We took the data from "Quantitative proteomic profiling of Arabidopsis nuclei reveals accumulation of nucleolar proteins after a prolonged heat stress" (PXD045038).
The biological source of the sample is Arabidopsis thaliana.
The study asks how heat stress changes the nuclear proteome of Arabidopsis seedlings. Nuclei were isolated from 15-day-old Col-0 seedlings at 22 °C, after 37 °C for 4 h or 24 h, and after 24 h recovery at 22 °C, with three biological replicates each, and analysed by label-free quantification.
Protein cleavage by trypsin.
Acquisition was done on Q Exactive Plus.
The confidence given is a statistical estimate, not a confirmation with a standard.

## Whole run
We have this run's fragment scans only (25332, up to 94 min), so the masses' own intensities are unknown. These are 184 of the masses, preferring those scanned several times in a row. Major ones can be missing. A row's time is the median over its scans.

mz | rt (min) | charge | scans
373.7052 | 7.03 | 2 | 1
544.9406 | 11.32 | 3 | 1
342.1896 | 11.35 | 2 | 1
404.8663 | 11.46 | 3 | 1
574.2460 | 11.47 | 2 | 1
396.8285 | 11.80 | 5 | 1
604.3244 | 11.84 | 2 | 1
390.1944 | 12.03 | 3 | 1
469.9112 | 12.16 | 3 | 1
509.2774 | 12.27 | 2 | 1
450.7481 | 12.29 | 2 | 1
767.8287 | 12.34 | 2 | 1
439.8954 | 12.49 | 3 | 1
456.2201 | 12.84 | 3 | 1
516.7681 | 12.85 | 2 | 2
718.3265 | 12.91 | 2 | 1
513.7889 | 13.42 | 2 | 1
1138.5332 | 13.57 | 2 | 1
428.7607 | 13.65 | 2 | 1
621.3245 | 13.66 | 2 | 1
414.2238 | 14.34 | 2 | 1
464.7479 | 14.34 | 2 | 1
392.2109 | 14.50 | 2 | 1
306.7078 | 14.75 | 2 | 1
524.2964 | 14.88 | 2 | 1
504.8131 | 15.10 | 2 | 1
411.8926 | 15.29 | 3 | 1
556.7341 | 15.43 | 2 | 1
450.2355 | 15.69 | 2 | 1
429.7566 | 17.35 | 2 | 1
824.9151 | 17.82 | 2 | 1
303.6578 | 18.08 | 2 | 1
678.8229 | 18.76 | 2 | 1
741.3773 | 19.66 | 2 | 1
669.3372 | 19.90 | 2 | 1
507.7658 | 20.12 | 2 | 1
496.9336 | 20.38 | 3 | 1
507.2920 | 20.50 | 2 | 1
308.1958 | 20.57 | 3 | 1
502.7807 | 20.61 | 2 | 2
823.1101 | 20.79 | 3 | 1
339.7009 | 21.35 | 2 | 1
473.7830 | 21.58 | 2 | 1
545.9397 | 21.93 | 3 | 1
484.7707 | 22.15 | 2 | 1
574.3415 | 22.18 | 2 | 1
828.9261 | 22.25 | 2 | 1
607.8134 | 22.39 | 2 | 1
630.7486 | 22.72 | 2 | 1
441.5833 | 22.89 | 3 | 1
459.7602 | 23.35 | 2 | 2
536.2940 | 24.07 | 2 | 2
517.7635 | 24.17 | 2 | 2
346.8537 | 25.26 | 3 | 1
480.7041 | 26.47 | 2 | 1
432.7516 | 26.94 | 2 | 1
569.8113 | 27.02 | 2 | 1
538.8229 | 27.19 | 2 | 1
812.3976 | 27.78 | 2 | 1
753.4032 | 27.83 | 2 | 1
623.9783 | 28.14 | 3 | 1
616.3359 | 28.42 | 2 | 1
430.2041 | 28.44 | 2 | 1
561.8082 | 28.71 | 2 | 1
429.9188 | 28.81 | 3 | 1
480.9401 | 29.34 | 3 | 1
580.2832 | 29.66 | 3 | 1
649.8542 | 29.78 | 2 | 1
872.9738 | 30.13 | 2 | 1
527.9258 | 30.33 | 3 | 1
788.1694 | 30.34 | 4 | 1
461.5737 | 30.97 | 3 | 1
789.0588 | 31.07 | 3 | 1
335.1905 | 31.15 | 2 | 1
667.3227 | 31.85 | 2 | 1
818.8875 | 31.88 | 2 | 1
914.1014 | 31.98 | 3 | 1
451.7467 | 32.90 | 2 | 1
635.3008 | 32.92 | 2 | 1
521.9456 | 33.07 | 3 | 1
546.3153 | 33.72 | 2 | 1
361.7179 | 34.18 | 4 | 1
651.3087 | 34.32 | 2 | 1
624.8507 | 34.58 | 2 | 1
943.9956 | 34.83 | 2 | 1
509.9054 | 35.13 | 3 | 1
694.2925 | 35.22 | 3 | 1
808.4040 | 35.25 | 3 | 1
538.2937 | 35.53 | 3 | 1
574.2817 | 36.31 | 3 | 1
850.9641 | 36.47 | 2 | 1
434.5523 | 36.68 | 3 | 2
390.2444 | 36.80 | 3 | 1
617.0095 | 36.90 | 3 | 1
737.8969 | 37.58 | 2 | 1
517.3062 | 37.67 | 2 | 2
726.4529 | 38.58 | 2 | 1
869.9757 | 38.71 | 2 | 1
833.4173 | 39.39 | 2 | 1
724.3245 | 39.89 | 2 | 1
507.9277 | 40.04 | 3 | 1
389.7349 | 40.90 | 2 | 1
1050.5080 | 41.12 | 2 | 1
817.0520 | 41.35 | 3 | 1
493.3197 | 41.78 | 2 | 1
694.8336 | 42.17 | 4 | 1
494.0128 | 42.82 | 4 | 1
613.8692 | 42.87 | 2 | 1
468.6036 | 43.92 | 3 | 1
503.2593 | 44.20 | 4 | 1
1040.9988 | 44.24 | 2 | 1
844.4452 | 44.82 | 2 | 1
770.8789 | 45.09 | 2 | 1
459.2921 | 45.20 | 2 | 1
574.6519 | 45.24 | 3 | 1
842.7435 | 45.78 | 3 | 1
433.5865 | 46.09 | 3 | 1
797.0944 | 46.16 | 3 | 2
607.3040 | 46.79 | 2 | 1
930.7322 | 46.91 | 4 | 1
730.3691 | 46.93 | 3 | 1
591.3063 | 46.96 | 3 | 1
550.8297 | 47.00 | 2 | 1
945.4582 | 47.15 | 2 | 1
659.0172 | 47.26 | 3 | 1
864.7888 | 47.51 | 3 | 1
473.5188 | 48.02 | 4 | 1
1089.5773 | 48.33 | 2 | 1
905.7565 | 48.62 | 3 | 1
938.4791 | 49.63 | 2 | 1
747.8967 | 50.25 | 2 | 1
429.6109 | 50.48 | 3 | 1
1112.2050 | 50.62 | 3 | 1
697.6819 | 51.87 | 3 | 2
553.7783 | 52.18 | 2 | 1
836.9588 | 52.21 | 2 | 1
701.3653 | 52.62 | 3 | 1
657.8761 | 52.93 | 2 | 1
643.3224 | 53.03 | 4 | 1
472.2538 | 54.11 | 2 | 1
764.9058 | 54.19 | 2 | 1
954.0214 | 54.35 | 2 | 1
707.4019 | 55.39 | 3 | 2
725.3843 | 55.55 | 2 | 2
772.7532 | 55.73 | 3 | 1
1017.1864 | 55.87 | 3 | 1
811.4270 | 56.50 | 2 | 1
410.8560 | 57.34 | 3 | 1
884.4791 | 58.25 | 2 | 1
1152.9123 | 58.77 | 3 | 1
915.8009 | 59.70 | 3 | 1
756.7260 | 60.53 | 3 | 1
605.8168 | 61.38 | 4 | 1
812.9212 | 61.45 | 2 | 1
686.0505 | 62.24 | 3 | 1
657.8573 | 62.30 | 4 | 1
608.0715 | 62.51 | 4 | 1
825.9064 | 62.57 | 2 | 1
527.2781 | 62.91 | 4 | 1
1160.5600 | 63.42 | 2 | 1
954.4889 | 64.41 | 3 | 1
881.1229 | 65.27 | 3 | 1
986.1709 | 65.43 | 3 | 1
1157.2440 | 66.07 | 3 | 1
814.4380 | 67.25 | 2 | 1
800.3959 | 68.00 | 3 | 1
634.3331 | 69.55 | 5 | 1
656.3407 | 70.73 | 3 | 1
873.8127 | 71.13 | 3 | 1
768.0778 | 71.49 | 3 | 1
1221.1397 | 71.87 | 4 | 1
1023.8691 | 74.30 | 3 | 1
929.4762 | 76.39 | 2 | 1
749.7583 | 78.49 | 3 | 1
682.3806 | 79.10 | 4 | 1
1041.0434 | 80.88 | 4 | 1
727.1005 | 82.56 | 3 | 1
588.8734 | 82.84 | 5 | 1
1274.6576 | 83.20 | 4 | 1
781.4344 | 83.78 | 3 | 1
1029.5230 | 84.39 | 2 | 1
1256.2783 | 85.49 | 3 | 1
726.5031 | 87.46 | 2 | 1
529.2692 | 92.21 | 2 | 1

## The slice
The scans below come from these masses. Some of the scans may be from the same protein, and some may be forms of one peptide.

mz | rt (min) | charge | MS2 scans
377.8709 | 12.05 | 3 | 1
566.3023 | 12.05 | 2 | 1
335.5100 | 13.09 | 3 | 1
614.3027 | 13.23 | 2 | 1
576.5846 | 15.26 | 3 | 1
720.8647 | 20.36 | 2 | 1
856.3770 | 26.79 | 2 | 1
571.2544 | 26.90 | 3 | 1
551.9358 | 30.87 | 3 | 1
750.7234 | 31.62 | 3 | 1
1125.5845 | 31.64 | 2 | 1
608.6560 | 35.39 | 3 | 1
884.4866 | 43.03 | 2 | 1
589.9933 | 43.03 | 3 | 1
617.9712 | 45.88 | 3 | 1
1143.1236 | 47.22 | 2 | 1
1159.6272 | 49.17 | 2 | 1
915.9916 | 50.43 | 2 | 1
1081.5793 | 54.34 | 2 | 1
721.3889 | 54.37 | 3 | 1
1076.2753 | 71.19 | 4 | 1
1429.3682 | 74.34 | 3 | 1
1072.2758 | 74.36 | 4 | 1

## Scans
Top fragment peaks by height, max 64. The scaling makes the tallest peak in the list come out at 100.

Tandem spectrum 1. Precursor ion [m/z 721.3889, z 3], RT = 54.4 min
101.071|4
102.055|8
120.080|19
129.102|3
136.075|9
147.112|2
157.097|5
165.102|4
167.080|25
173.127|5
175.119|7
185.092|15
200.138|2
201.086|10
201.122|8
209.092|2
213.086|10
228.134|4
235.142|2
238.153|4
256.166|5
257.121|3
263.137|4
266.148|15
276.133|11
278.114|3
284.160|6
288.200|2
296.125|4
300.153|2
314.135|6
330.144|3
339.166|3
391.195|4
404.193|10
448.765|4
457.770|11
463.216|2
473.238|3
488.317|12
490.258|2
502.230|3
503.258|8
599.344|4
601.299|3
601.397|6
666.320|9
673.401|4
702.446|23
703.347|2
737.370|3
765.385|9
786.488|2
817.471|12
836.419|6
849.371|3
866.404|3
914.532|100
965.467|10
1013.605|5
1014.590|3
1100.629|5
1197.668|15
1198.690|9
Assignments:
175.119 → y1
288.200 → y2
488.317 → y4
601.397 → y5
702.446 → y6
817.471 → y7
914.532 → y8
457.770 → y8++
1013.605 → y9
1100.629 → y10
1197.668 → y11
599.344 → y11++
276.133 → b2
404.193 → b3
503.258 → b4
666.320 → b5
765.385 → b6
836.419 → b7
965.467 → b8
448.765 → y8-H2O++
157.097 → internal-PS-CO
167.080 → internal-PS-H2O
173.127 → internal-IS-CO
185.092 → internal-PS
200.138 → internal-QV-CO
201.086 → internal-AE
201.122 → internal-IS
213.086 → internal-PD
228.134 → internal-QV
235.142 → internal-VY-CO
257.121 → internal-QQ
263.137 → internal-VY
266.148 → internal-PSV-H2O
284.160 → internal-PSV
296.125 → internal-EPS-H2O
300.153 → internal-VAE
314.135 → internal-EPS
391.195 → internal-QVY
463.216 → internal-YVAE
101.071 → imm. Q
102.055 → imm. E
120.080 → imm. F
136.075 → imm. Y
Top hit: FQQVYVAEPSVPDTISILR
Match confidence: 99%
Next best: none
From: Chaperone protein ClpB1 (CLPB1, P42730)

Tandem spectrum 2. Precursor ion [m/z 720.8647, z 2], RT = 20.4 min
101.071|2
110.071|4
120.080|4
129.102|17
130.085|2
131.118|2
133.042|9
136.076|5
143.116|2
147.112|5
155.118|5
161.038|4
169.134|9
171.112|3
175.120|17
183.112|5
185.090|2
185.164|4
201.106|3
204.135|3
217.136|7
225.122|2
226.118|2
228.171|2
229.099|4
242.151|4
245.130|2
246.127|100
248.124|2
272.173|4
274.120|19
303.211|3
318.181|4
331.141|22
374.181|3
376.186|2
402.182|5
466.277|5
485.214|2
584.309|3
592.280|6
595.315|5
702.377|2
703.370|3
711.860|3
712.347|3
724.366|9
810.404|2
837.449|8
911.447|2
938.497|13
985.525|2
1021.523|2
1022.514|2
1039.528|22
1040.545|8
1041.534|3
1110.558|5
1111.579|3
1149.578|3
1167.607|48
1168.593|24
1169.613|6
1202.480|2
Assignments:
147.112 → y1
303.211 → y2
466.277 → y3
595.315 → y4
724.366 → y5
837.449 → y6
938.497 → y7
1039.528 → y8
1110.558 → y9
1167.607 → y10
584.309 → y10++
274.120 → b2
331.141 → b3
402.182 → b4
129.102 → y1-H2O
130.085 → y1-NH3
1021.523 → y8-H2O
1022.514 → y8-NH3
1149.578 → y10-H2O
485.214 → b5-H2O
133.042 → a1
246.127 → a2
711.860 → parent-H2O++
712.347 → parent-NH3++
143.116 → internal-IG-CO
171.112 → internal-IG
242.151 → internal-IGA
136.076 → imm. Y
Top hit: C(+57.02)IGATTLEEYRK
Match confidence: 99%
Next best: none
From: Chaperone protein ClpB1 (CLPB1, P42730)

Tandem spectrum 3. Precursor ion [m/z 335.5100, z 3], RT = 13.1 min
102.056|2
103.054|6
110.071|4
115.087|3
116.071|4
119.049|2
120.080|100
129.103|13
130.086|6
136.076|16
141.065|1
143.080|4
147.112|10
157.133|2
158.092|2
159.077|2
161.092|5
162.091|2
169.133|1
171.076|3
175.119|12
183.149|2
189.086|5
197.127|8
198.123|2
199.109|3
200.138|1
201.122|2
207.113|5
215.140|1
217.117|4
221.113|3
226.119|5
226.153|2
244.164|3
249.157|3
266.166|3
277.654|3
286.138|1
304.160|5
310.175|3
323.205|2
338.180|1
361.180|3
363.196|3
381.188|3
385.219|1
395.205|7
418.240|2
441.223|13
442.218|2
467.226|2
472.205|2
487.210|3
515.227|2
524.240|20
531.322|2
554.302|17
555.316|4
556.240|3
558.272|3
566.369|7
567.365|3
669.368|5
Assignments:
147.112 → y1
418.240 → y3
531.322 → y4
266.166 → y4++
381.188 → y6++
129.103 → y1-H2O
130.086 → y1-NH3
102.056 → a1
215.140 → a2
Top hit: ELDDLRDK with an M+1 precursor
Match confidence: 50%
Next best: anything else, 50%
From: Chaperone protein ClpB1 (CLPB1, P42730) (or a close relative), if the peptide is right

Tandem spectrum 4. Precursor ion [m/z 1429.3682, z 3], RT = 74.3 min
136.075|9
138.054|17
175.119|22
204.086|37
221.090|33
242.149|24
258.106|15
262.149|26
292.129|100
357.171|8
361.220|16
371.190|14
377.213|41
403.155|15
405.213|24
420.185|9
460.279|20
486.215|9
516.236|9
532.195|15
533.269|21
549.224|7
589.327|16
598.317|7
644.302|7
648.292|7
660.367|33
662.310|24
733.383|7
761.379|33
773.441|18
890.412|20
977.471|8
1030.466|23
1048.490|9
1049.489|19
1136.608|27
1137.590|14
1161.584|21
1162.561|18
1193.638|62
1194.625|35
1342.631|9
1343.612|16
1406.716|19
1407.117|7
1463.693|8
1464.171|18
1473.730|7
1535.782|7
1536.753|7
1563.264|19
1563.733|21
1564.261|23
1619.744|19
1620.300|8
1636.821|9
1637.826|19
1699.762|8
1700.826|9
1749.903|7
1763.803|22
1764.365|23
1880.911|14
Assignments:
175.119 → y1
262.149 → y2
361.220 → y3
460.279 → y4
589.327 → y5
660.367 → y6
773.441 → y7
1136.608 → y10
1193.638 → y11
1406.716 → y13
1535.782 → y14
1636.821 → y15
1749.903 → y16
1880.911 → y17
1342.631 → y25++
1463.693 → y27++
1563.264 → y29++
221.090 → b2
292.129 → b3
405.213 → b4
533.269 → b5
662.310 → b6
761.379 → b7
890.412 → b8
977.471 → b9
1048.490 → b10
1161.584 → b11
1473.730 → b14
516.236 → b5-NH3
644.302 → b6-H2O
1030.466 → b10-H2O
377.213 → a4
733.383 → a7
242.149 → internal-IQ
258.106 → internal-QE
371.190 → internal-IQE
486.215 → internal-QEVE
136.075 → imm. Y
Top hit: YGAIQEVESAIAQLEGTSSEENVMLTENVGPEHIAEVVSR
Match confidence: 99%
Next best: none
From: Chaperone protein ClpB1 (CLPB1, P42730)

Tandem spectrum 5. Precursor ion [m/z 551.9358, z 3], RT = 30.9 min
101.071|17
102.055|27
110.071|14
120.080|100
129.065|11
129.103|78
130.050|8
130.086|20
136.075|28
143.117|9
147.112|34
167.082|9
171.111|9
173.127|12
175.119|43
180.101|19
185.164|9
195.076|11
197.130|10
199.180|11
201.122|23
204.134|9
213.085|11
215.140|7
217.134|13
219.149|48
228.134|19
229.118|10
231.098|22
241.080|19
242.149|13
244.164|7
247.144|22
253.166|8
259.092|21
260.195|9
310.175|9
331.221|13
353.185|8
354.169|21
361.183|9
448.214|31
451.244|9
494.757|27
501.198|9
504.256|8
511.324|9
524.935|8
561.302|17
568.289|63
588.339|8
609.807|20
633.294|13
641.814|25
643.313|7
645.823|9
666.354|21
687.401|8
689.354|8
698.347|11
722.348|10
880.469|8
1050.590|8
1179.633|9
Assignments:
175.119 → y1
331.221 → y2
451.244 → y7++
494.757 → y8++
568.289 → y9++
641.814 → y10++
698.347 → y11++
259.092 → b2
643.313 → y5-NH3
633.294 → y10-NH3++
666.354 → y11-CH4SO++
689.354 → y11-H2O++
241.080 → b2-H2O
354.169 → b3-H2O
501.198 → b4-H2O
102.055 → a1
231.098 → a2
101.071 → imm. Q
120.080 → imm. F
Top hit: EELM(+15.99)FSLQEAERR
Match confidence: 99%
Next best: none
From: Chaperone protein ClpB1 (CLPB1, P42730)

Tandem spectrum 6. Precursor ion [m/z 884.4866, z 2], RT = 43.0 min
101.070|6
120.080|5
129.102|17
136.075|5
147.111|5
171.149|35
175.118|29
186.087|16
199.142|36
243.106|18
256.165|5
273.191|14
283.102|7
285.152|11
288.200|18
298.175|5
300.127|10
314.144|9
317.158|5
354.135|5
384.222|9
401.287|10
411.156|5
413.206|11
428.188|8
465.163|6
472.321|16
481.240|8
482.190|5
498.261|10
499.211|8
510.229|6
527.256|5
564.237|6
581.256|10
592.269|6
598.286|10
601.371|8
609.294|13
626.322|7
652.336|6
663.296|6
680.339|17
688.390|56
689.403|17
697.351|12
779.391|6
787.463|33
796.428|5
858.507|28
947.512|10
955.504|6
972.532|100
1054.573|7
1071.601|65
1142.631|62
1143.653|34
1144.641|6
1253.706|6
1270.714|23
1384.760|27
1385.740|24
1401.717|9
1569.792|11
Assignments:
175.118 → y1
288.200 → y2
401.287 → y3
472.321 → y4
601.371 → y5
688.390 → y6
787.463 → y7
858.507 → y8
972.532 → y9
1071.601 → y10
1142.631 → y11
1270.714 → y12
1384.760 → y13
199.142 → b2
256.165 → b3
384.222 → b4
498.261 → b5
626.322 → b6
697.351 → b7
796.428 → b8
955.504 → y9-NH3
1054.573 → y10-NH3
1253.706 → y12-NH3
481.240 → b5-NH3
609.294 → b6-NH3
680.339 → b7-NH3
779.391 → b8-NH3
171.149 → a2
186.087 → internal-GQ
243.106 → internal-QN
285.152 → internal-VGQ
300.127 → internal-GQN
314.144 → internal-NQA
428.188 → internal-GQNQ
101.070 → imm. Q
Top hit: VVGQNQAVNAVSEAILR
Match confidence: 99%
Next best: none
From: Chaperone protein ClpB1 (CLPB1, P42730)

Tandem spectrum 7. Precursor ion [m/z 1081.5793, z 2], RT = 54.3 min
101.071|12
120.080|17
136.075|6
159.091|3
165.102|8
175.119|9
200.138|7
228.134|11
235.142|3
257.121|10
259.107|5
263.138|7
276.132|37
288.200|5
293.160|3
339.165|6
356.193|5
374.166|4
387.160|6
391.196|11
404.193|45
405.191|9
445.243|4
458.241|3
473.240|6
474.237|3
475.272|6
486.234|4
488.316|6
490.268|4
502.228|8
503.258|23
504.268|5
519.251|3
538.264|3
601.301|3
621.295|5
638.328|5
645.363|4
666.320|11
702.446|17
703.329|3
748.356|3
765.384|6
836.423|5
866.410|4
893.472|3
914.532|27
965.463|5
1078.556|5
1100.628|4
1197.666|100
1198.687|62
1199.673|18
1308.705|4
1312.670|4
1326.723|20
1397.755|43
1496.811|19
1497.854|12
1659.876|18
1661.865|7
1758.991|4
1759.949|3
The same neutral mass as scan 1, in a different charge state and at about the same time. The peaks in common include that scan's b8, y1, y2, y4, y6, y8, y10 and y11.
Assignments:
175.119 → y1
288.200 → y2
488.316 → y4
702.446 → y6
914.532 → y8
1100.628 → y10
1197.666 → y11
1326.723 → y12
1397.755 → y13
1496.811 → y14
1659.876 → y15
1758.991 → y16
276.132 → b2
404.193 → b3
503.258 → b4
666.320 → b5
765.384 → b6
836.423 → b7
965.463 → b8
1308.705 → y12-H2O
259.107 → b2-NH3
387.160 → b3-NH3
486.234 → b4-NH3
748.356 → b6-NH3
638.328 → a5
200.138 → internal-QV-CO
228.134 → internal-QV
235.142 → internal-VY-CO
257.121 → internal-QQ
263.138 → internal-VY
356.193 → internal-QQV
391.196 → internal-QVY
519.251 → internal-QQVY
101.071 → imm. Q
120.080 → imm. F
136.075 → imm. Y
Top hit: FQQVYVAEPSVPDTISILR
Match confidence: 99%
Next best: none
From: Chaperone protein ClpB1 (CLPB1, P42730)

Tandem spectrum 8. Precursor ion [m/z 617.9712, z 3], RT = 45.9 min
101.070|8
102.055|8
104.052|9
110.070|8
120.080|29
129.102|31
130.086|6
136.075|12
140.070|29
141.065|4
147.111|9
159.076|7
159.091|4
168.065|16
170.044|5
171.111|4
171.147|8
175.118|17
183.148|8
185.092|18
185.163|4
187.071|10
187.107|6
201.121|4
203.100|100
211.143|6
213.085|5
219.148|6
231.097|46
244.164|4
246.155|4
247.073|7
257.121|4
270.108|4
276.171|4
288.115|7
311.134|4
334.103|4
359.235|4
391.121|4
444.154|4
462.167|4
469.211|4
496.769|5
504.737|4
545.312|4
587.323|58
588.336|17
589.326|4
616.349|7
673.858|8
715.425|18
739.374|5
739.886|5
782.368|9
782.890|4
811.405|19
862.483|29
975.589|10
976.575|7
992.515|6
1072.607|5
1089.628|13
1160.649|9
Assignments:
175.118 → y1
246.155 → y2
359.235 → y3
587.323 → y5
715.425 → y6
862.483 → y7
975.589 → y8
1089.628 → y9
545.312 → y9++
1160.649 → y10
616.349 → y11++
673.858 → y12++
739.374 → y13++
782.890 → y14++
811.405 → y15++
231.097 → b2
288.115 → b3
1072.607 → y9-NH3
213.085 → b2-H2O
270.108 → b3-H2O
203.100 → a2
159.076 → internal-EG-CO
187.071 → internal-EG
247.073 → internal-MD
257.121 → internal-AAN
334.103 → internal-SMD
391.121 → internal-GSMD
102.055 → imm. E
104.052 → imm. M
120.080 → imm. F
Top hit: TEGSMDAANLFKPMLAR
Match confidence: 90%
Next best: none
From: Chaperone protein ClpB1 (CLPB1, P42730)

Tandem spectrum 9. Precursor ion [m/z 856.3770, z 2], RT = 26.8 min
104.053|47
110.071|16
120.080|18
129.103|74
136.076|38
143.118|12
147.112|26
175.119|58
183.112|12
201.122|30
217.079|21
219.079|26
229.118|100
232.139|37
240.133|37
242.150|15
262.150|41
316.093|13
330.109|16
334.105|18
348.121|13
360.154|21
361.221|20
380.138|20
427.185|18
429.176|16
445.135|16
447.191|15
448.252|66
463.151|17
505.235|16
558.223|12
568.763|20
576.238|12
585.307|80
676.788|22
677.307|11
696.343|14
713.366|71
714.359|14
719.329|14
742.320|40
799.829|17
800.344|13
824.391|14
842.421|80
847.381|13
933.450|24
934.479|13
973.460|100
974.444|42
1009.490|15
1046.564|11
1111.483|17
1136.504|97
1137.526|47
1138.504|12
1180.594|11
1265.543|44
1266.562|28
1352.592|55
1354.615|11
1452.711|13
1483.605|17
Assignments:
175.119 → y1
262.150 → y2
361.221 → y3
448.252 → y4
585.307 → y5
713.366 → y6
842.421 → y7
973.460 → y8
1136.504 → y9
568.763 → y9++
1265.543 → y10
1352.592 → y11
676.788 → y11++
1483.605 → y12
742.320 → y12++
799.829 → y13++
229.118 → b2
360.154 → b3
447.191 → b4
576.238 → b5
696.343 → y6-NH3
824.391 → y7-H2O
429.176 → b4-H2O
558.223 → b5-H2O
201.122 → a2
847.381 → parent-H2O++
219.079 → internal-MS
330.109 → internal-MSE-H2O
334.105 → internal-DMS
348.121 → internal-MSE
463.151 → internal-DMSE
104.053 → imm. M
110.071 → imm. H
136.076 → imm. Y
Top hit: IDMSEYMEQHSVSR
Match confidence: 99%
Next best: none
From: Chaperone protein ClpB1 (CLPB1, P42730)

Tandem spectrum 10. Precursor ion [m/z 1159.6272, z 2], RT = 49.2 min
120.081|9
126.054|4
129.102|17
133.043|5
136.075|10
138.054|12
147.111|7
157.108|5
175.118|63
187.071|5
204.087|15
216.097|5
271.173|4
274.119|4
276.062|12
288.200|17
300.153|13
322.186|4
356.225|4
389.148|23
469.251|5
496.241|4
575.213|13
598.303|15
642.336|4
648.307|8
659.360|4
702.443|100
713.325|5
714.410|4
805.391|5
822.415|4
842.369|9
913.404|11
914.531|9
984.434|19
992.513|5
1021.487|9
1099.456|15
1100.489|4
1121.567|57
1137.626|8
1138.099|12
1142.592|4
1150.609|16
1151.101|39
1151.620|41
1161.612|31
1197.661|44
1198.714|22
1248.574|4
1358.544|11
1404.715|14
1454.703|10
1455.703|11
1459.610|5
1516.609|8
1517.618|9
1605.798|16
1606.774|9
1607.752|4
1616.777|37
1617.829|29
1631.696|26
Relative to scan 1, this peptide measures about 156.09 Da heavier. Shared peaks include that scan's y1, y2, y6, y8 and y11. Moved by the same mass: scan 1's b4 to 659.360 (b5 here), b5 to 822.415 (b6 here), b7 to 992.513 (b8 here), b8 to 1121.567 (b9 here).
Assignments:
175.118 → y1
288.200 → y2
702.443 → y6
914.531 → y8
1197.661 → y11
659.360 → b5
822.415 → b6
992.513 → b8
1121.567 → b9
1404.715 → b12
1616.777 → b14
157.108 → y1-H2O
271.173 → y2-NH3
642.336 → b5-NH3
805.391 → b6-NH3
1150.609 → parent-H2O++
1151.101 → parent-NH3++
300.153 → internal-VAE
120.081 → imm. F
136.075 → imm. Y
Top hit: RFQQVYVAEPSVPDTISILR
Match confidence: 90%
Next best: none
From: Chaperone protein ClpB1 (CLPB1, P42730)

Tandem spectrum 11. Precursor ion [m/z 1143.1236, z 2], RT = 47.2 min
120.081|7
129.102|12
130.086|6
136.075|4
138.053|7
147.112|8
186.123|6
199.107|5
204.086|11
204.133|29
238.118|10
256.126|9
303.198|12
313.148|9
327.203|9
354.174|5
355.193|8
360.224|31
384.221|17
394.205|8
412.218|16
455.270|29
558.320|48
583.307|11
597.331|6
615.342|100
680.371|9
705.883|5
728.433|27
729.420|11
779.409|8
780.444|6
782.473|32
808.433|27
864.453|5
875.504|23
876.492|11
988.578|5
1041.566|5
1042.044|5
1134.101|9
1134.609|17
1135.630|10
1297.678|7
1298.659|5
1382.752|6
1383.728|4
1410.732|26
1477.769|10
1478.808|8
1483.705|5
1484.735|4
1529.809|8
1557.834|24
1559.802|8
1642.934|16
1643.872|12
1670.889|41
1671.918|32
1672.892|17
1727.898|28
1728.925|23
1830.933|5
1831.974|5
Assignments:
147.112 → y1
204.133 → y2
303.198 → y3
360.224 → y4
558.320 → y6
615.342 → y7
728.433 → y8
875.504 → y9
988.578 → y10
1135.630 → y11
1477.769 → y15
1830.933 → y18
455.270 → b5
680.371 → b7
808.433 → b8
1297.678 → b13
1410.732 → b14
705.883 → b14++
1557.834 → b15
779.409 → b15++
1670.889 → b16
1727.898 → b17
864.453 → b17++
1041.566 → b21++
129.102 → y1-H2O
130.086 → y1-NH3
186.123 → y2-H2O
597.331 → y7-H2O
780.444 → a8
1382.752 → a14
1529.809 → a15
1134.101 → parent-H2O++
1134.609 → parent-NH3++
199.107 → internal-PT
238.118 → internal-PTG-H2O
256.126 → internal-PTG
313.148 → internal-GPTG
354.174 → internal-PQQ
355.193 → internal-PTGV
412.218 → internal-PTGVG
120.081 → imm. F
Top hit: AGLGRPQQPTGSFLFLGPTGVGK
Match confidence: 99%
Next best: none
From: Chaperone protein ClpB1 (CLPB1, P42730)

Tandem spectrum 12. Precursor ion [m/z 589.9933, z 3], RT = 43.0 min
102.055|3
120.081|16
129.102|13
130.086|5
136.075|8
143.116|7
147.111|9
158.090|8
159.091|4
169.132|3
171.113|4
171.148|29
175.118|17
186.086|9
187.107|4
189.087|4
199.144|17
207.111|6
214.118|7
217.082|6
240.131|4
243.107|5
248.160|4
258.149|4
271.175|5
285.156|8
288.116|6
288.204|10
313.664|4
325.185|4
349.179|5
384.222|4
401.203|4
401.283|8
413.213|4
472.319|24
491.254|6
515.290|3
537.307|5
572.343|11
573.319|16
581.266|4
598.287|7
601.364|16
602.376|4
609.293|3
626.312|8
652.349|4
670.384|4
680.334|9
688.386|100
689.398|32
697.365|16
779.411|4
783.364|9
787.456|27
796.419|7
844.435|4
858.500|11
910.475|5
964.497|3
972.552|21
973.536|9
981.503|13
The same neutral mass as scan 6, in a different charge state and at about the same time. The peaks in common include that scan's y2, y3, y4, y5, y6, y7, y8 and y9.
Assignments:
175.118 → y1
288.204 → y2
401.283 → y3
472.319 → y4
601.364 → y5
688.386 → y6
787.456 → y7
858.500 → y8
972.552 → y9
199.144 → b2
384.222 → b4
626.312 → b6
697.365 → b7
796.419 → b8
910.475 → b9
981.503 → b10
158.090 → y1-NH3
271.175 → y2-NH3
670.384 → y6-H2O
609.293 → b6-NH3
680.334 → b7-NH3
779.411 → b8-NH3
964.497 → b10-NH3
171.148 → a2
143.116 → internal-AV-CO
171.113 → internal-AV
186.086 → internal-GQ
187.107 → internal-VS
189.087 → internal-SE-CO
214.118 → internal-VN
217.082 → internal-SE
243.107 → internal-QN
285.156 → internal-VGQ
288.116 → internal-SEA
401.203 → internal-SEAI
413.213 → internal-NQAV
102.055 → imm. E
Top hit: VVGQNQAVNAVSEAILR
Match confidence: 99%
Next best: none
From: Chaperone protein ClpB1 (CLPB1, P42730)

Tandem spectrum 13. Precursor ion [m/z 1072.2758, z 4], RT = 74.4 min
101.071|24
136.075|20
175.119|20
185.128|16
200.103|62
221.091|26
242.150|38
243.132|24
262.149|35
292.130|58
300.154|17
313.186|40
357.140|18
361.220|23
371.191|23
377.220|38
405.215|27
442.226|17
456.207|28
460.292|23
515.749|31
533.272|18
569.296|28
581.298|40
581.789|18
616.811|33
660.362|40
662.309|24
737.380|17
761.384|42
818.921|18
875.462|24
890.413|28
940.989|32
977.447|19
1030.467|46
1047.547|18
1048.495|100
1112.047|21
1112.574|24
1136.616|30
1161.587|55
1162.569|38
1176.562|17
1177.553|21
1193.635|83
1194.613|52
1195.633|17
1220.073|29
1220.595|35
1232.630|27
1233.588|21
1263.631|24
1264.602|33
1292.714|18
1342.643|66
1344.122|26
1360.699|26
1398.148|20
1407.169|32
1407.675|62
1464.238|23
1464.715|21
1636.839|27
The same neutral mass as scan 4, in a different charge state and at about the same time. The peaks in common include that scan's y1, y2, y3, y6, y10, y11, y15 and y25++.
Assignments:
175.119 → y1
262.149 → y2
361.220 → y3
460.292 → y4
660.362 → y6
1136.616 → y10
1193.635 → y11
1292.714 → y12
1636.839 → y15
818.921 → y15++
875.462 → y16++
940.989 → y17++
1047.547 → y19++
1112.047 → y20++
1176.562 → y21++
1220.073 → y22++
1263.631 → y23++
1342.643 → y25++
1407.169 → y26++
221.091 → b2
292.130 → b3
405.215 → b4
533.272 → b5
662.309 → b6
761.384 → b7
890.413 → b8
977.447 → b9
1048.495 → b10
1161.587 → b11
1232.630 → b12
1360.699 → b13
1398.148 → y26-H2O++
1030.467 → b10-H2O
377.220 → a4
185.128 → internal-AI
200.103 → internal-AQ
242.150 → internal-IQ
243.132 → internal-LE
300.154 → internal-LEG
313.186 → internal-AIQ
371.191 → internal-IQE
101.071 → imm. Q
136.075 → imm. Y
1407.675 → y26++ iso1
Top hit: YGAIQEVESAIAQLEGTSSEENVMLTENVGPEHIAEVVSR
Match confidence: 99%
Next best: none
From: Chaperone protein ClpB1 (CLPB1, P42730)

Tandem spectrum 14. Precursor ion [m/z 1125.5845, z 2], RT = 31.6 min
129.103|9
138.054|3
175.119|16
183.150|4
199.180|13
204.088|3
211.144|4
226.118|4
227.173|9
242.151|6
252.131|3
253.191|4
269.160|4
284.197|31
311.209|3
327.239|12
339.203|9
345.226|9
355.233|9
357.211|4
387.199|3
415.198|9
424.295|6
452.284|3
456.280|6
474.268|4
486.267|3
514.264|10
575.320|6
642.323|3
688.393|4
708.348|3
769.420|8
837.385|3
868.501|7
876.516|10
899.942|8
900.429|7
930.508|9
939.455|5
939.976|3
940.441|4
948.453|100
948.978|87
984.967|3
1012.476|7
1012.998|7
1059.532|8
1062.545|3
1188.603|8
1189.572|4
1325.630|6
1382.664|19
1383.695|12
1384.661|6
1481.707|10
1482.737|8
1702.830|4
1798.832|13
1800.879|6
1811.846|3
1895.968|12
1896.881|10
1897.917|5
Assignments:
175.119 → y1
345.226 → y3
474.268 → y4
575.320 → y5
688.393 → y6
930.508 → y9
1059.532 → y10
1188.603 → y11
1325.630 → y12
1382.664 → y13
1481.707 → y14
899.942 → y17++
948.453 → y18++
1012.476 → y20++
227.173 → b2
284.197 → b3
355.233 → b4
452.284 → b5
769.420 → b8
868.501 → b9
939.455 → y18-H2O++
199.180 → a2
327.239 → a4
226.118 → internal-GAP
242.151 → internal-QL
252.131 → internal-PPG
339.203 → internal-IGAP
415.198 → internal-PPGY
514.264 → internal-PPGYV
Top hit: LIGAPPGYVGHEEGGQLTEAVR
Match confidence: 99%
Next best: none
From: Chaperone protein ClpB1 (CLPB1, P42730)

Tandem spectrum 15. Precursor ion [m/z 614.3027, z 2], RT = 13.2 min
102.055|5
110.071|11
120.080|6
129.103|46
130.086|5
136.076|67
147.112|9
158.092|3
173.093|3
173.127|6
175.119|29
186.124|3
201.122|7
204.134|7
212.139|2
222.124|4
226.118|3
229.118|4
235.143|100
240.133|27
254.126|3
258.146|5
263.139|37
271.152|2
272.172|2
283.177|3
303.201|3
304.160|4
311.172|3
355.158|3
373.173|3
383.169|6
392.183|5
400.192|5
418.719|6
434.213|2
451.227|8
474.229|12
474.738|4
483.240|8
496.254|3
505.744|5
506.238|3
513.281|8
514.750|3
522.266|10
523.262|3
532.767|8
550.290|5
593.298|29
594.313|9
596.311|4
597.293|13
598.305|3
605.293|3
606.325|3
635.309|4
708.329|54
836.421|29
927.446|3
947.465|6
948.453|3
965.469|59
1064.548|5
Assignments:
175.119 → y1
304.160 → y2
451.227 → y3
522.266 → y4
593.298 → y5
708.329 → y6
836.421 → y7
418.719 → y7++
965.469 → y8
483.240 → y8++
1064.548 → y9
532.767 → y9++
263.139 → b2
392.183 → b3
635.309 → b5
158.092 → y1-NH3
947.465 → y8-H2O
948.453 → y8-NH3
474.229 → y8-H2O++
235.143 → a2
605.293 → parent-H2O++
201.122 → internal-VE-CO
229.118 → internal-VE
240.133 → internal-EK-H2O
258.146 → internal-EK
373.173 → internal-EKD
102.055 → imm. E
120.080 → imm. F
136.076 → imm. Y
Top hit: YVEKDAAFER
Match confidence: 99%
Next best: none
From: Chaperone protein ClpB1 (CLPB1, P42730)

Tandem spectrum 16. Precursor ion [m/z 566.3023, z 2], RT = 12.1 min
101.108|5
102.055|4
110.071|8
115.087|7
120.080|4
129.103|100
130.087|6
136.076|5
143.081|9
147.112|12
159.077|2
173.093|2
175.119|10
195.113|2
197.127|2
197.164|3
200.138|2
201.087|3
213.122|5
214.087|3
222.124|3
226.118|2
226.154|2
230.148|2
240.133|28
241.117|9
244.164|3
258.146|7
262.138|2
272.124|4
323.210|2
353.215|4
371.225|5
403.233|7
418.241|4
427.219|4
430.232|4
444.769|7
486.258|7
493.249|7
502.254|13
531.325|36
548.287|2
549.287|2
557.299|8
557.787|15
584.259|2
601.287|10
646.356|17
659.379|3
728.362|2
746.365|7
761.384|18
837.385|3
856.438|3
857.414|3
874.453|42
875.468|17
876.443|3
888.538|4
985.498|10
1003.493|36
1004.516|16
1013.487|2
Assignments:
147.112 → y1
262.138 → y2
418.241 → y3
531.325 → y4
646.356 → y5
761.384 → y6
874.453 → y7
1003.493 → y8
502.254 → y8++
258.146 → b2
371.225 → b3
486.258 → b4
601.287 → b5
985.498 → b8
493.249 → b8++
129.103 → y1-H2O
130.087 → y1-NH3
856.438 → y7-H2O
240.133 → b2-H2O
241.117 → b2-NH3
353.215 → b3-H2O
584.259 → b5-NH3
427.219 → b7-NH3++
101.108 → a1
230.148 → a2
557.299 → parent-H2O++
557.787 → parent-NH3++
102.055 → imm. E
Top hit: KELDDLRDK
Match confidence: 99%
Next best: none
From: Chaperone protein ClpB1 (CLPB1, P42730) (or a close relative)

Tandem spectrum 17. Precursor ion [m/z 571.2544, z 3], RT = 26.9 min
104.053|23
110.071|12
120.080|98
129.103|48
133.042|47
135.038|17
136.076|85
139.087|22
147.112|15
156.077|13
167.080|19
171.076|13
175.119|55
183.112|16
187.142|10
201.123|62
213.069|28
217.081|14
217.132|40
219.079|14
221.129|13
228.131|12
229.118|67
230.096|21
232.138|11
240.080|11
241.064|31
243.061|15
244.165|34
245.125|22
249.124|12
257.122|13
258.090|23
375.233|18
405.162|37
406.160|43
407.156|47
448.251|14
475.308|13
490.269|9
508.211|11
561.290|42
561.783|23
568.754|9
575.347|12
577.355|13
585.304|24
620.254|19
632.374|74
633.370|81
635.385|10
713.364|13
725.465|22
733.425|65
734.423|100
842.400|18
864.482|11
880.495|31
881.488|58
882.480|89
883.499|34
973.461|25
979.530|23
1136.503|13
Same neutral mass as scan 9, at another charge and at about the same time. The peaks in common include that scan's b2, y1, y4, y5, y6, y8, y9 and y9++.
Assignments:
175.119 → y1
448.251 → y4
585.304 → y5
713.364 → y6
842.400 → y7
973.461 → y8
1136.503 → y9
568.754 → y9++
229.118 → b2
245.125 → y2-NH3
201.123 → a2
104.053 → imm. M
110.071 → imm. H
136.076 → imm. Y
Top hit: IDMSEYMEQHSVSR
Match confidence: 99%
Next best: none
From: Chaperone protein ClpB1 (CLPB1, P42730)

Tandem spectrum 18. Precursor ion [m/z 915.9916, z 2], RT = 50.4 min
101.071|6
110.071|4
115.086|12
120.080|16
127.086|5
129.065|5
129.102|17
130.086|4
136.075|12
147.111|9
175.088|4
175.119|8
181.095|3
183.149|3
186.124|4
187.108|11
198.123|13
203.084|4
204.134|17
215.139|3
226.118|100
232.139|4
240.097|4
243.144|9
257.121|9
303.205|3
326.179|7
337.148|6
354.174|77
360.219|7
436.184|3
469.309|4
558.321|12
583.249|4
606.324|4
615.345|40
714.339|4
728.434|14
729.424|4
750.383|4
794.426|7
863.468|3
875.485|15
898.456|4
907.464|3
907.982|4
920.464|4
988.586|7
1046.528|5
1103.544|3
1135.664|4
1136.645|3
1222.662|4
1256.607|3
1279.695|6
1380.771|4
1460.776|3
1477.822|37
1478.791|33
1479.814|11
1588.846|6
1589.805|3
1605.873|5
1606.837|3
Relative to scan 11, this peptide measures about 454.26 Da lighter. Recurring here: scan 11's y2, y3, y4, y6, y7, y8, y9 and y10. Shifted by that mass: that scan's b8 to 354.174 (b3 here).
Assignments:
147.111 → y1
204.134 → y2
303.205 → y3
360.219 → y4
558.321 → y6
615.345 → y7
728.434 → y8
875.485 → y9
988.586 → y10
1135.664 → y11
1222.662 → y12
1279.695 → y13
1380.771 → y14
1477.822 → y15
1605.873 → y16
226.118 → b2
354.174 → b3
1103.544 → b10
129.102 → y1-H2O
130.086 → y1-NH3
186.124 → y2-H2O
187.108 → y2-NH3
1460.776 → y15-NH3
1588.846 → y16-NH3
794.426 → y16-H2O++
337.148 → b3-NH3
1256.607 → b12-NH3
198.123 → a2
326.179 → a3
907.464 → parent-NH3++
101.071 → imm. Q
120.080 → imm. F
Top hit: PQQPTGSFLFLGPTGVGK
Match confidence: 99%
Next best: none
From: Chaperone protein ClpB1 (CLPB1, P42730)

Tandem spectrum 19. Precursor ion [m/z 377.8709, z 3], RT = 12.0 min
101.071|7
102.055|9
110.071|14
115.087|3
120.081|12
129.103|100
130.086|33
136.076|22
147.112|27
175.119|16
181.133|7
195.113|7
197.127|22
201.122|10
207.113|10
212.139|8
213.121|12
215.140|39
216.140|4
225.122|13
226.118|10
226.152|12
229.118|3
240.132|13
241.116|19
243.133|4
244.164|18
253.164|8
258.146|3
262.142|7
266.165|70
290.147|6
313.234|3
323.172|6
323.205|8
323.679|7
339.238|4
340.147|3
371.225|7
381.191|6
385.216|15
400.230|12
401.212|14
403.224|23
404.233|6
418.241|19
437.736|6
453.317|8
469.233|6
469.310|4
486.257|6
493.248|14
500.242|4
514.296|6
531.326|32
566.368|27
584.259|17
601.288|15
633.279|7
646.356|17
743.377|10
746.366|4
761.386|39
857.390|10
The same neutral mass as scan 16, at another charge and at about the same time. Shared peaks include scan 16's b5, b8++, y1, y2, y3, y4, y5 and y6.
Assignments:
147.112 → y1
262.142 → y2
418.241 → y3
531.326 → y4
266.165 → y4++
646.356 → y5
323.679 → y5++
761.386 → y6
381.191 → y6++
437.736 → y7++
258.146 → b2
371.225 → b3
486.257 → b4
601.288 → b5
493.248 → b8++
129.103 → y1-H2O
130.086 → y1-NH3
400.230 → y3-H2O
401.212 → y3-NH3
514.296 → y4-NH3
743.377 → y6-H2O
240.132 → b2-H2O
241.116 → b2-NH3
469.233 → b4-NH3
584.259 → b5-NH3
201.122 → internal-LD-CO
215.140 → internal-EL-CO
225.122 → internal-EL-H2O
229.118 → internal-LD
243.133 → internal-EL
102.055 → imm. E
Top hit: KELDDLRDK
Match confidence: 99%
Next best: none
From: Chaperone protein ClpB1 (CLPB1, P42730) (or a close relative)

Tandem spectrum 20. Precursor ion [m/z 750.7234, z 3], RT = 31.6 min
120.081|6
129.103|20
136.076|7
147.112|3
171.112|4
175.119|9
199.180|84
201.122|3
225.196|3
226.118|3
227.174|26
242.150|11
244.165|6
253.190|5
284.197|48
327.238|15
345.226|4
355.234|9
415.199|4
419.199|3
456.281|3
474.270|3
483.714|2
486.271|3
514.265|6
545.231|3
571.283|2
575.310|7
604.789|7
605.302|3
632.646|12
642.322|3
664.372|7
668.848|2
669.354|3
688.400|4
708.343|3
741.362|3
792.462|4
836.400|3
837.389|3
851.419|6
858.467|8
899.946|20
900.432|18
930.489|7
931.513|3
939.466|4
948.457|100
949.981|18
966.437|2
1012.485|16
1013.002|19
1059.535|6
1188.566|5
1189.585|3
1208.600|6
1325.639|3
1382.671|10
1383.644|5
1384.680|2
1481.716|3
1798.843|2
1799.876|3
Same neutral mass as scan 14, at another charge and at about the same time. Recurring here: scan 14's y9, y10, y12, y13, y14, y17++, y18++ and y20++.
Assignments:
175.119 → y1
345.226 → y3
474.270 → y4
575.310 → y5
688.400 → y6
930.489 → y9
1059.535 → y10
1188.566 → y11
1325.639 → y12
1382.671 → y13
1481.716 → y14
741.362 → y14++
851.419 → y16++
1798.843 → y17
899.946 → y17++
948.457 → y18++
1012.485 → y20++
227.174 → b2
284.197 → b3
355.234 → b4
939.466 → y18-H2O++
199.180 → a2
327.238 → a4
171.112 → internal-IG
226.118 → internal-GAP
242.150 → internal-QL
514.265 → internal-PPGYV
571.283 → internal-PPGYVG
136.076 → imm. Y
Top hit: LIGAPPGYVGHEEGGQLTEAVR
Match confidence: 99%
Next best: none
From: Chaperone protein ClpB1 (CLPB1, P42730)

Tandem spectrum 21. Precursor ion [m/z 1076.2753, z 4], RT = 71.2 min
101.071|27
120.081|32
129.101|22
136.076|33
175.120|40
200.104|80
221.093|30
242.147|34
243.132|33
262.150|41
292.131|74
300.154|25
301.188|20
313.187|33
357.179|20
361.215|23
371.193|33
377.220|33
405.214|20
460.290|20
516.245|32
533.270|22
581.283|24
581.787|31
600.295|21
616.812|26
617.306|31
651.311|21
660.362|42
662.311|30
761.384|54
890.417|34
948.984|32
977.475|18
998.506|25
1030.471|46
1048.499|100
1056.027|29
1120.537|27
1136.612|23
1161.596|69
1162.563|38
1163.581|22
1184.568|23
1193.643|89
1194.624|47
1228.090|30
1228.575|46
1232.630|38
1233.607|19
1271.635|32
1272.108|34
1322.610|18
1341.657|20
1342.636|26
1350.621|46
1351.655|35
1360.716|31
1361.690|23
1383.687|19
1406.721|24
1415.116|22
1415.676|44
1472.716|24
Against scan 4, the neutral mass is about 15.99 Da heavier. The peaks in common include that scan's y1, y2, y3, y4, y6, y10, y11 and y13. Shifted by that mass, divided by the ion's charge: that scan's y25++ to 1350.621.
Assignments:
175.120 → y1
262.150 → y2
361.215 → y3
460.290 → y4
660.362 → y6
1136.612 → y10
1193.643 → y11
1406.721 → y13
948.984 → y17++
998.506 → y18++
1184.568 → y21++
1228.090 → y22++
1350.621 → y25++
221.093 → b2
292.131 → b3
405.214 → b4
533.270 → b5
662.311 → b6
761.384 → b7
890.417 → b8
977.475 → b9
1048.499 → b10
1161.596 → b11
1232.630 → b12
1341.657 → y25-H2O++
516.245 → b5-NH3
1030.471 → b10-H2O
377.220 → a4
200.104 → internal-AQ
300.154 → internal-LEG
313.187 → internal-AIQ
357.179 → internal-QEV
371.193 → internal-IQE
101.071 → imm. Q
136.076 → imm. Y
Top hit: YGAIQEVESAIAQLEGTSSEENVM(+15.99)LTENVGPEHIAEVVSR
Match confidence: 99%
Next best: none
From: Chaperone protein ClpB1 (CLPB1, P42730)

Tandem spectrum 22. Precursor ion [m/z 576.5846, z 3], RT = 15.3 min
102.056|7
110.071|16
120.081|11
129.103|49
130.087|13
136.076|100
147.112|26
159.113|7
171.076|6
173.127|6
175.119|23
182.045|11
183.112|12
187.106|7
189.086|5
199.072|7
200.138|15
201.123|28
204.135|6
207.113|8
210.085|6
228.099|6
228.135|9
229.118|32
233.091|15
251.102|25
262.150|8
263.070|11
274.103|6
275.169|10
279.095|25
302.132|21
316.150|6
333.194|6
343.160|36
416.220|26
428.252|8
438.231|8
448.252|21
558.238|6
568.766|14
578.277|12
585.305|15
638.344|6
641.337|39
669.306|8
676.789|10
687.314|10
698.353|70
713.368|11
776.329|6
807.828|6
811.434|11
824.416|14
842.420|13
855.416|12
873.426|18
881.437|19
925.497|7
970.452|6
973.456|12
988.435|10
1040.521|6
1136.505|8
Relative to scan 17, the neutral mass is about 15.99 Da heavier. The peaks in common include that scan's y1, y4, y5, y6, y7, y8, y9 and y9++.
Assignments:
175.119 → y1
262.150 → y2
448.252 → y4
585.305 → y5
713.368 → y6
842.420 → y7
973.456 → y8
1136.505 → y9
568.766 → y9++
676.789 → y11++
807.828 → y13++
229.118 → b2
824.416 → y7-H2O
201.123 → a2
102.056 → imm. E
110.071 → imm. H
136.076 → imm. Y
Top hit: IDM(+15.99)SEYMEQHSVSR
Match confidence: 99%
Next best: none
From: Chaperone protein ClpB1 (CLPB1, P42730)

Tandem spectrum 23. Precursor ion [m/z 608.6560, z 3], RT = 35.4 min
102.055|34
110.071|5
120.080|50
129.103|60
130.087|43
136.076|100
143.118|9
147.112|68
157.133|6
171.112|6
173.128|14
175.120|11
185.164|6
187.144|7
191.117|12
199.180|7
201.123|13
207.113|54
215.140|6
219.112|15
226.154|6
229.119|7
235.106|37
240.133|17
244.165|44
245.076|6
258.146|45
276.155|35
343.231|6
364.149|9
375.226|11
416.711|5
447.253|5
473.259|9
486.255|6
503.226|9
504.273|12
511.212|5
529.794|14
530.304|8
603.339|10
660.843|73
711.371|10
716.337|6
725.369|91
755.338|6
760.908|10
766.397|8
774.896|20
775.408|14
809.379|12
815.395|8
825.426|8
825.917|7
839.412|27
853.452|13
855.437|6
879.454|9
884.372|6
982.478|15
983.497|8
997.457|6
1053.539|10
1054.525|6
Assignments:
147.112 → y1
276.155 → y2
375.226 → y3
504.273 → y4
879.454 → y7
416.711 → b6++
473.259 → b7++
529.794 → b8++
603.339 → b9++
660.843 → b10++
725.369 → b11++
774.896 → b12++
839.412 → b13++
129.103 → y1-H2O
130.087 → y1-NH3
258.146 → y2-H2O
486.255 → y4-H2O
825.426 → y13-H2O++
825.917 → y13-NH3++
716.337 → b5-NH3
815.395 → b6-NH3
766.397 → b12-NH3++
201.123 → internal-EV-CO
229.119 → internal-EV
245.076 → internal-DE
102.055 → imm. E
120.080 → imm. F
136.076 → imm. Y
Top hit: RRPYC(+57.02)VILFDEVEK
Match confidence: 99%
Next best: none
From: Chaperone protein ClpB1 (CLPB1, P42730)

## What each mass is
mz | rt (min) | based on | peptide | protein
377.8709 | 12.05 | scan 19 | KELDDLRDK | CLPB1 (or a close relative)
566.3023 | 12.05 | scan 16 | KELDDLRDK | CLPB1 (or a close relative)
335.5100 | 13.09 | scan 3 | ELDDLRDK with an M+1 precursor (only a guess) | CLPB1 (or a close relative), if the peptide is right
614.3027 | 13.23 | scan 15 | YVEKDAAFER | CLPB1
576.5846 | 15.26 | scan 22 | IDM(+15.99)SEYMEQHSVSR | CLPB1
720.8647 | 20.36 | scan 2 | C(+57.02)IGATTLEEYRK | CLPB1
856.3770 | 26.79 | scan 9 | IDMSEYMEQHSVSR | CLPB1
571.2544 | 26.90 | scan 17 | IDMSEYMEQHSVSR | CLPB1
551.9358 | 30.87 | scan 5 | EELM(+15.99)FSLQEAERR | CLPB1
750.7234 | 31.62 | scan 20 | LIGAPPGYVGHEEGGQLTEAVR | CLPB1
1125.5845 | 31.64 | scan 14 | LIGAPPGYVGHEEGGQLTEAVR | CLPB1
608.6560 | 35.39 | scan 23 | RRPYC(+57.02)VILFDEVEK | CLPB1
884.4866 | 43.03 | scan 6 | VVGQNQAVNAVSEAILR | CLPB1
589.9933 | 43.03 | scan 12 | VVGQNQAVNAVSEAILR | CLPB1
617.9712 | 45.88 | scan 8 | TEGSMDAANLFKPMLAR | CLPB1
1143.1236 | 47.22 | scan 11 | AGLGRPQQPTGSFLFLGPTGVGK | CLPB1
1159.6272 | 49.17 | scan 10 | RFQQVYVAEPSVPDTISILR | CLPB1
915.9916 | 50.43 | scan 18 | PQQPTGSFLFLGPTGVGK | CLPB1
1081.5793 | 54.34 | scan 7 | FQQVYVAEPSVPDTISILR | CLPB1
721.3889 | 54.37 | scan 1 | FQQVYVAEPSVPDTISILR | CLPB1
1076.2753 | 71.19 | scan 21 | YGAIQEVESAIAQLEGTSSEENVM(+15.99)LTENVGPEHIAEVVSR | CLPB1
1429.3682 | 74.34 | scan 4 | YGAIQEVESAIAQLEGTSSEENVMLTENVGPEHIAEVVSR | CLPB1
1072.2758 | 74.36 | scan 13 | YGAIQEVESAIAQLEGTSSEENVMLTENVGPEHIAEVVSR | CLPB1

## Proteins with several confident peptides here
- Scans 1, 2, 4, 5, 6, 7, 8, 9, 10, 11, 12, 13, 14, 15, 16, 17, 18, 19, 20, 21, 22 and 23: 14 peptides of Chaperone protein ClpB1 (CLPB1, P42730). These scans cover residues 290-306, 311-352, 447-455, 481-493, 504-543, 571-587, 590-612 and 633-682 of its 911 residues. 1 of the peptides could also come from a close relative. Scan 3 may belong here too.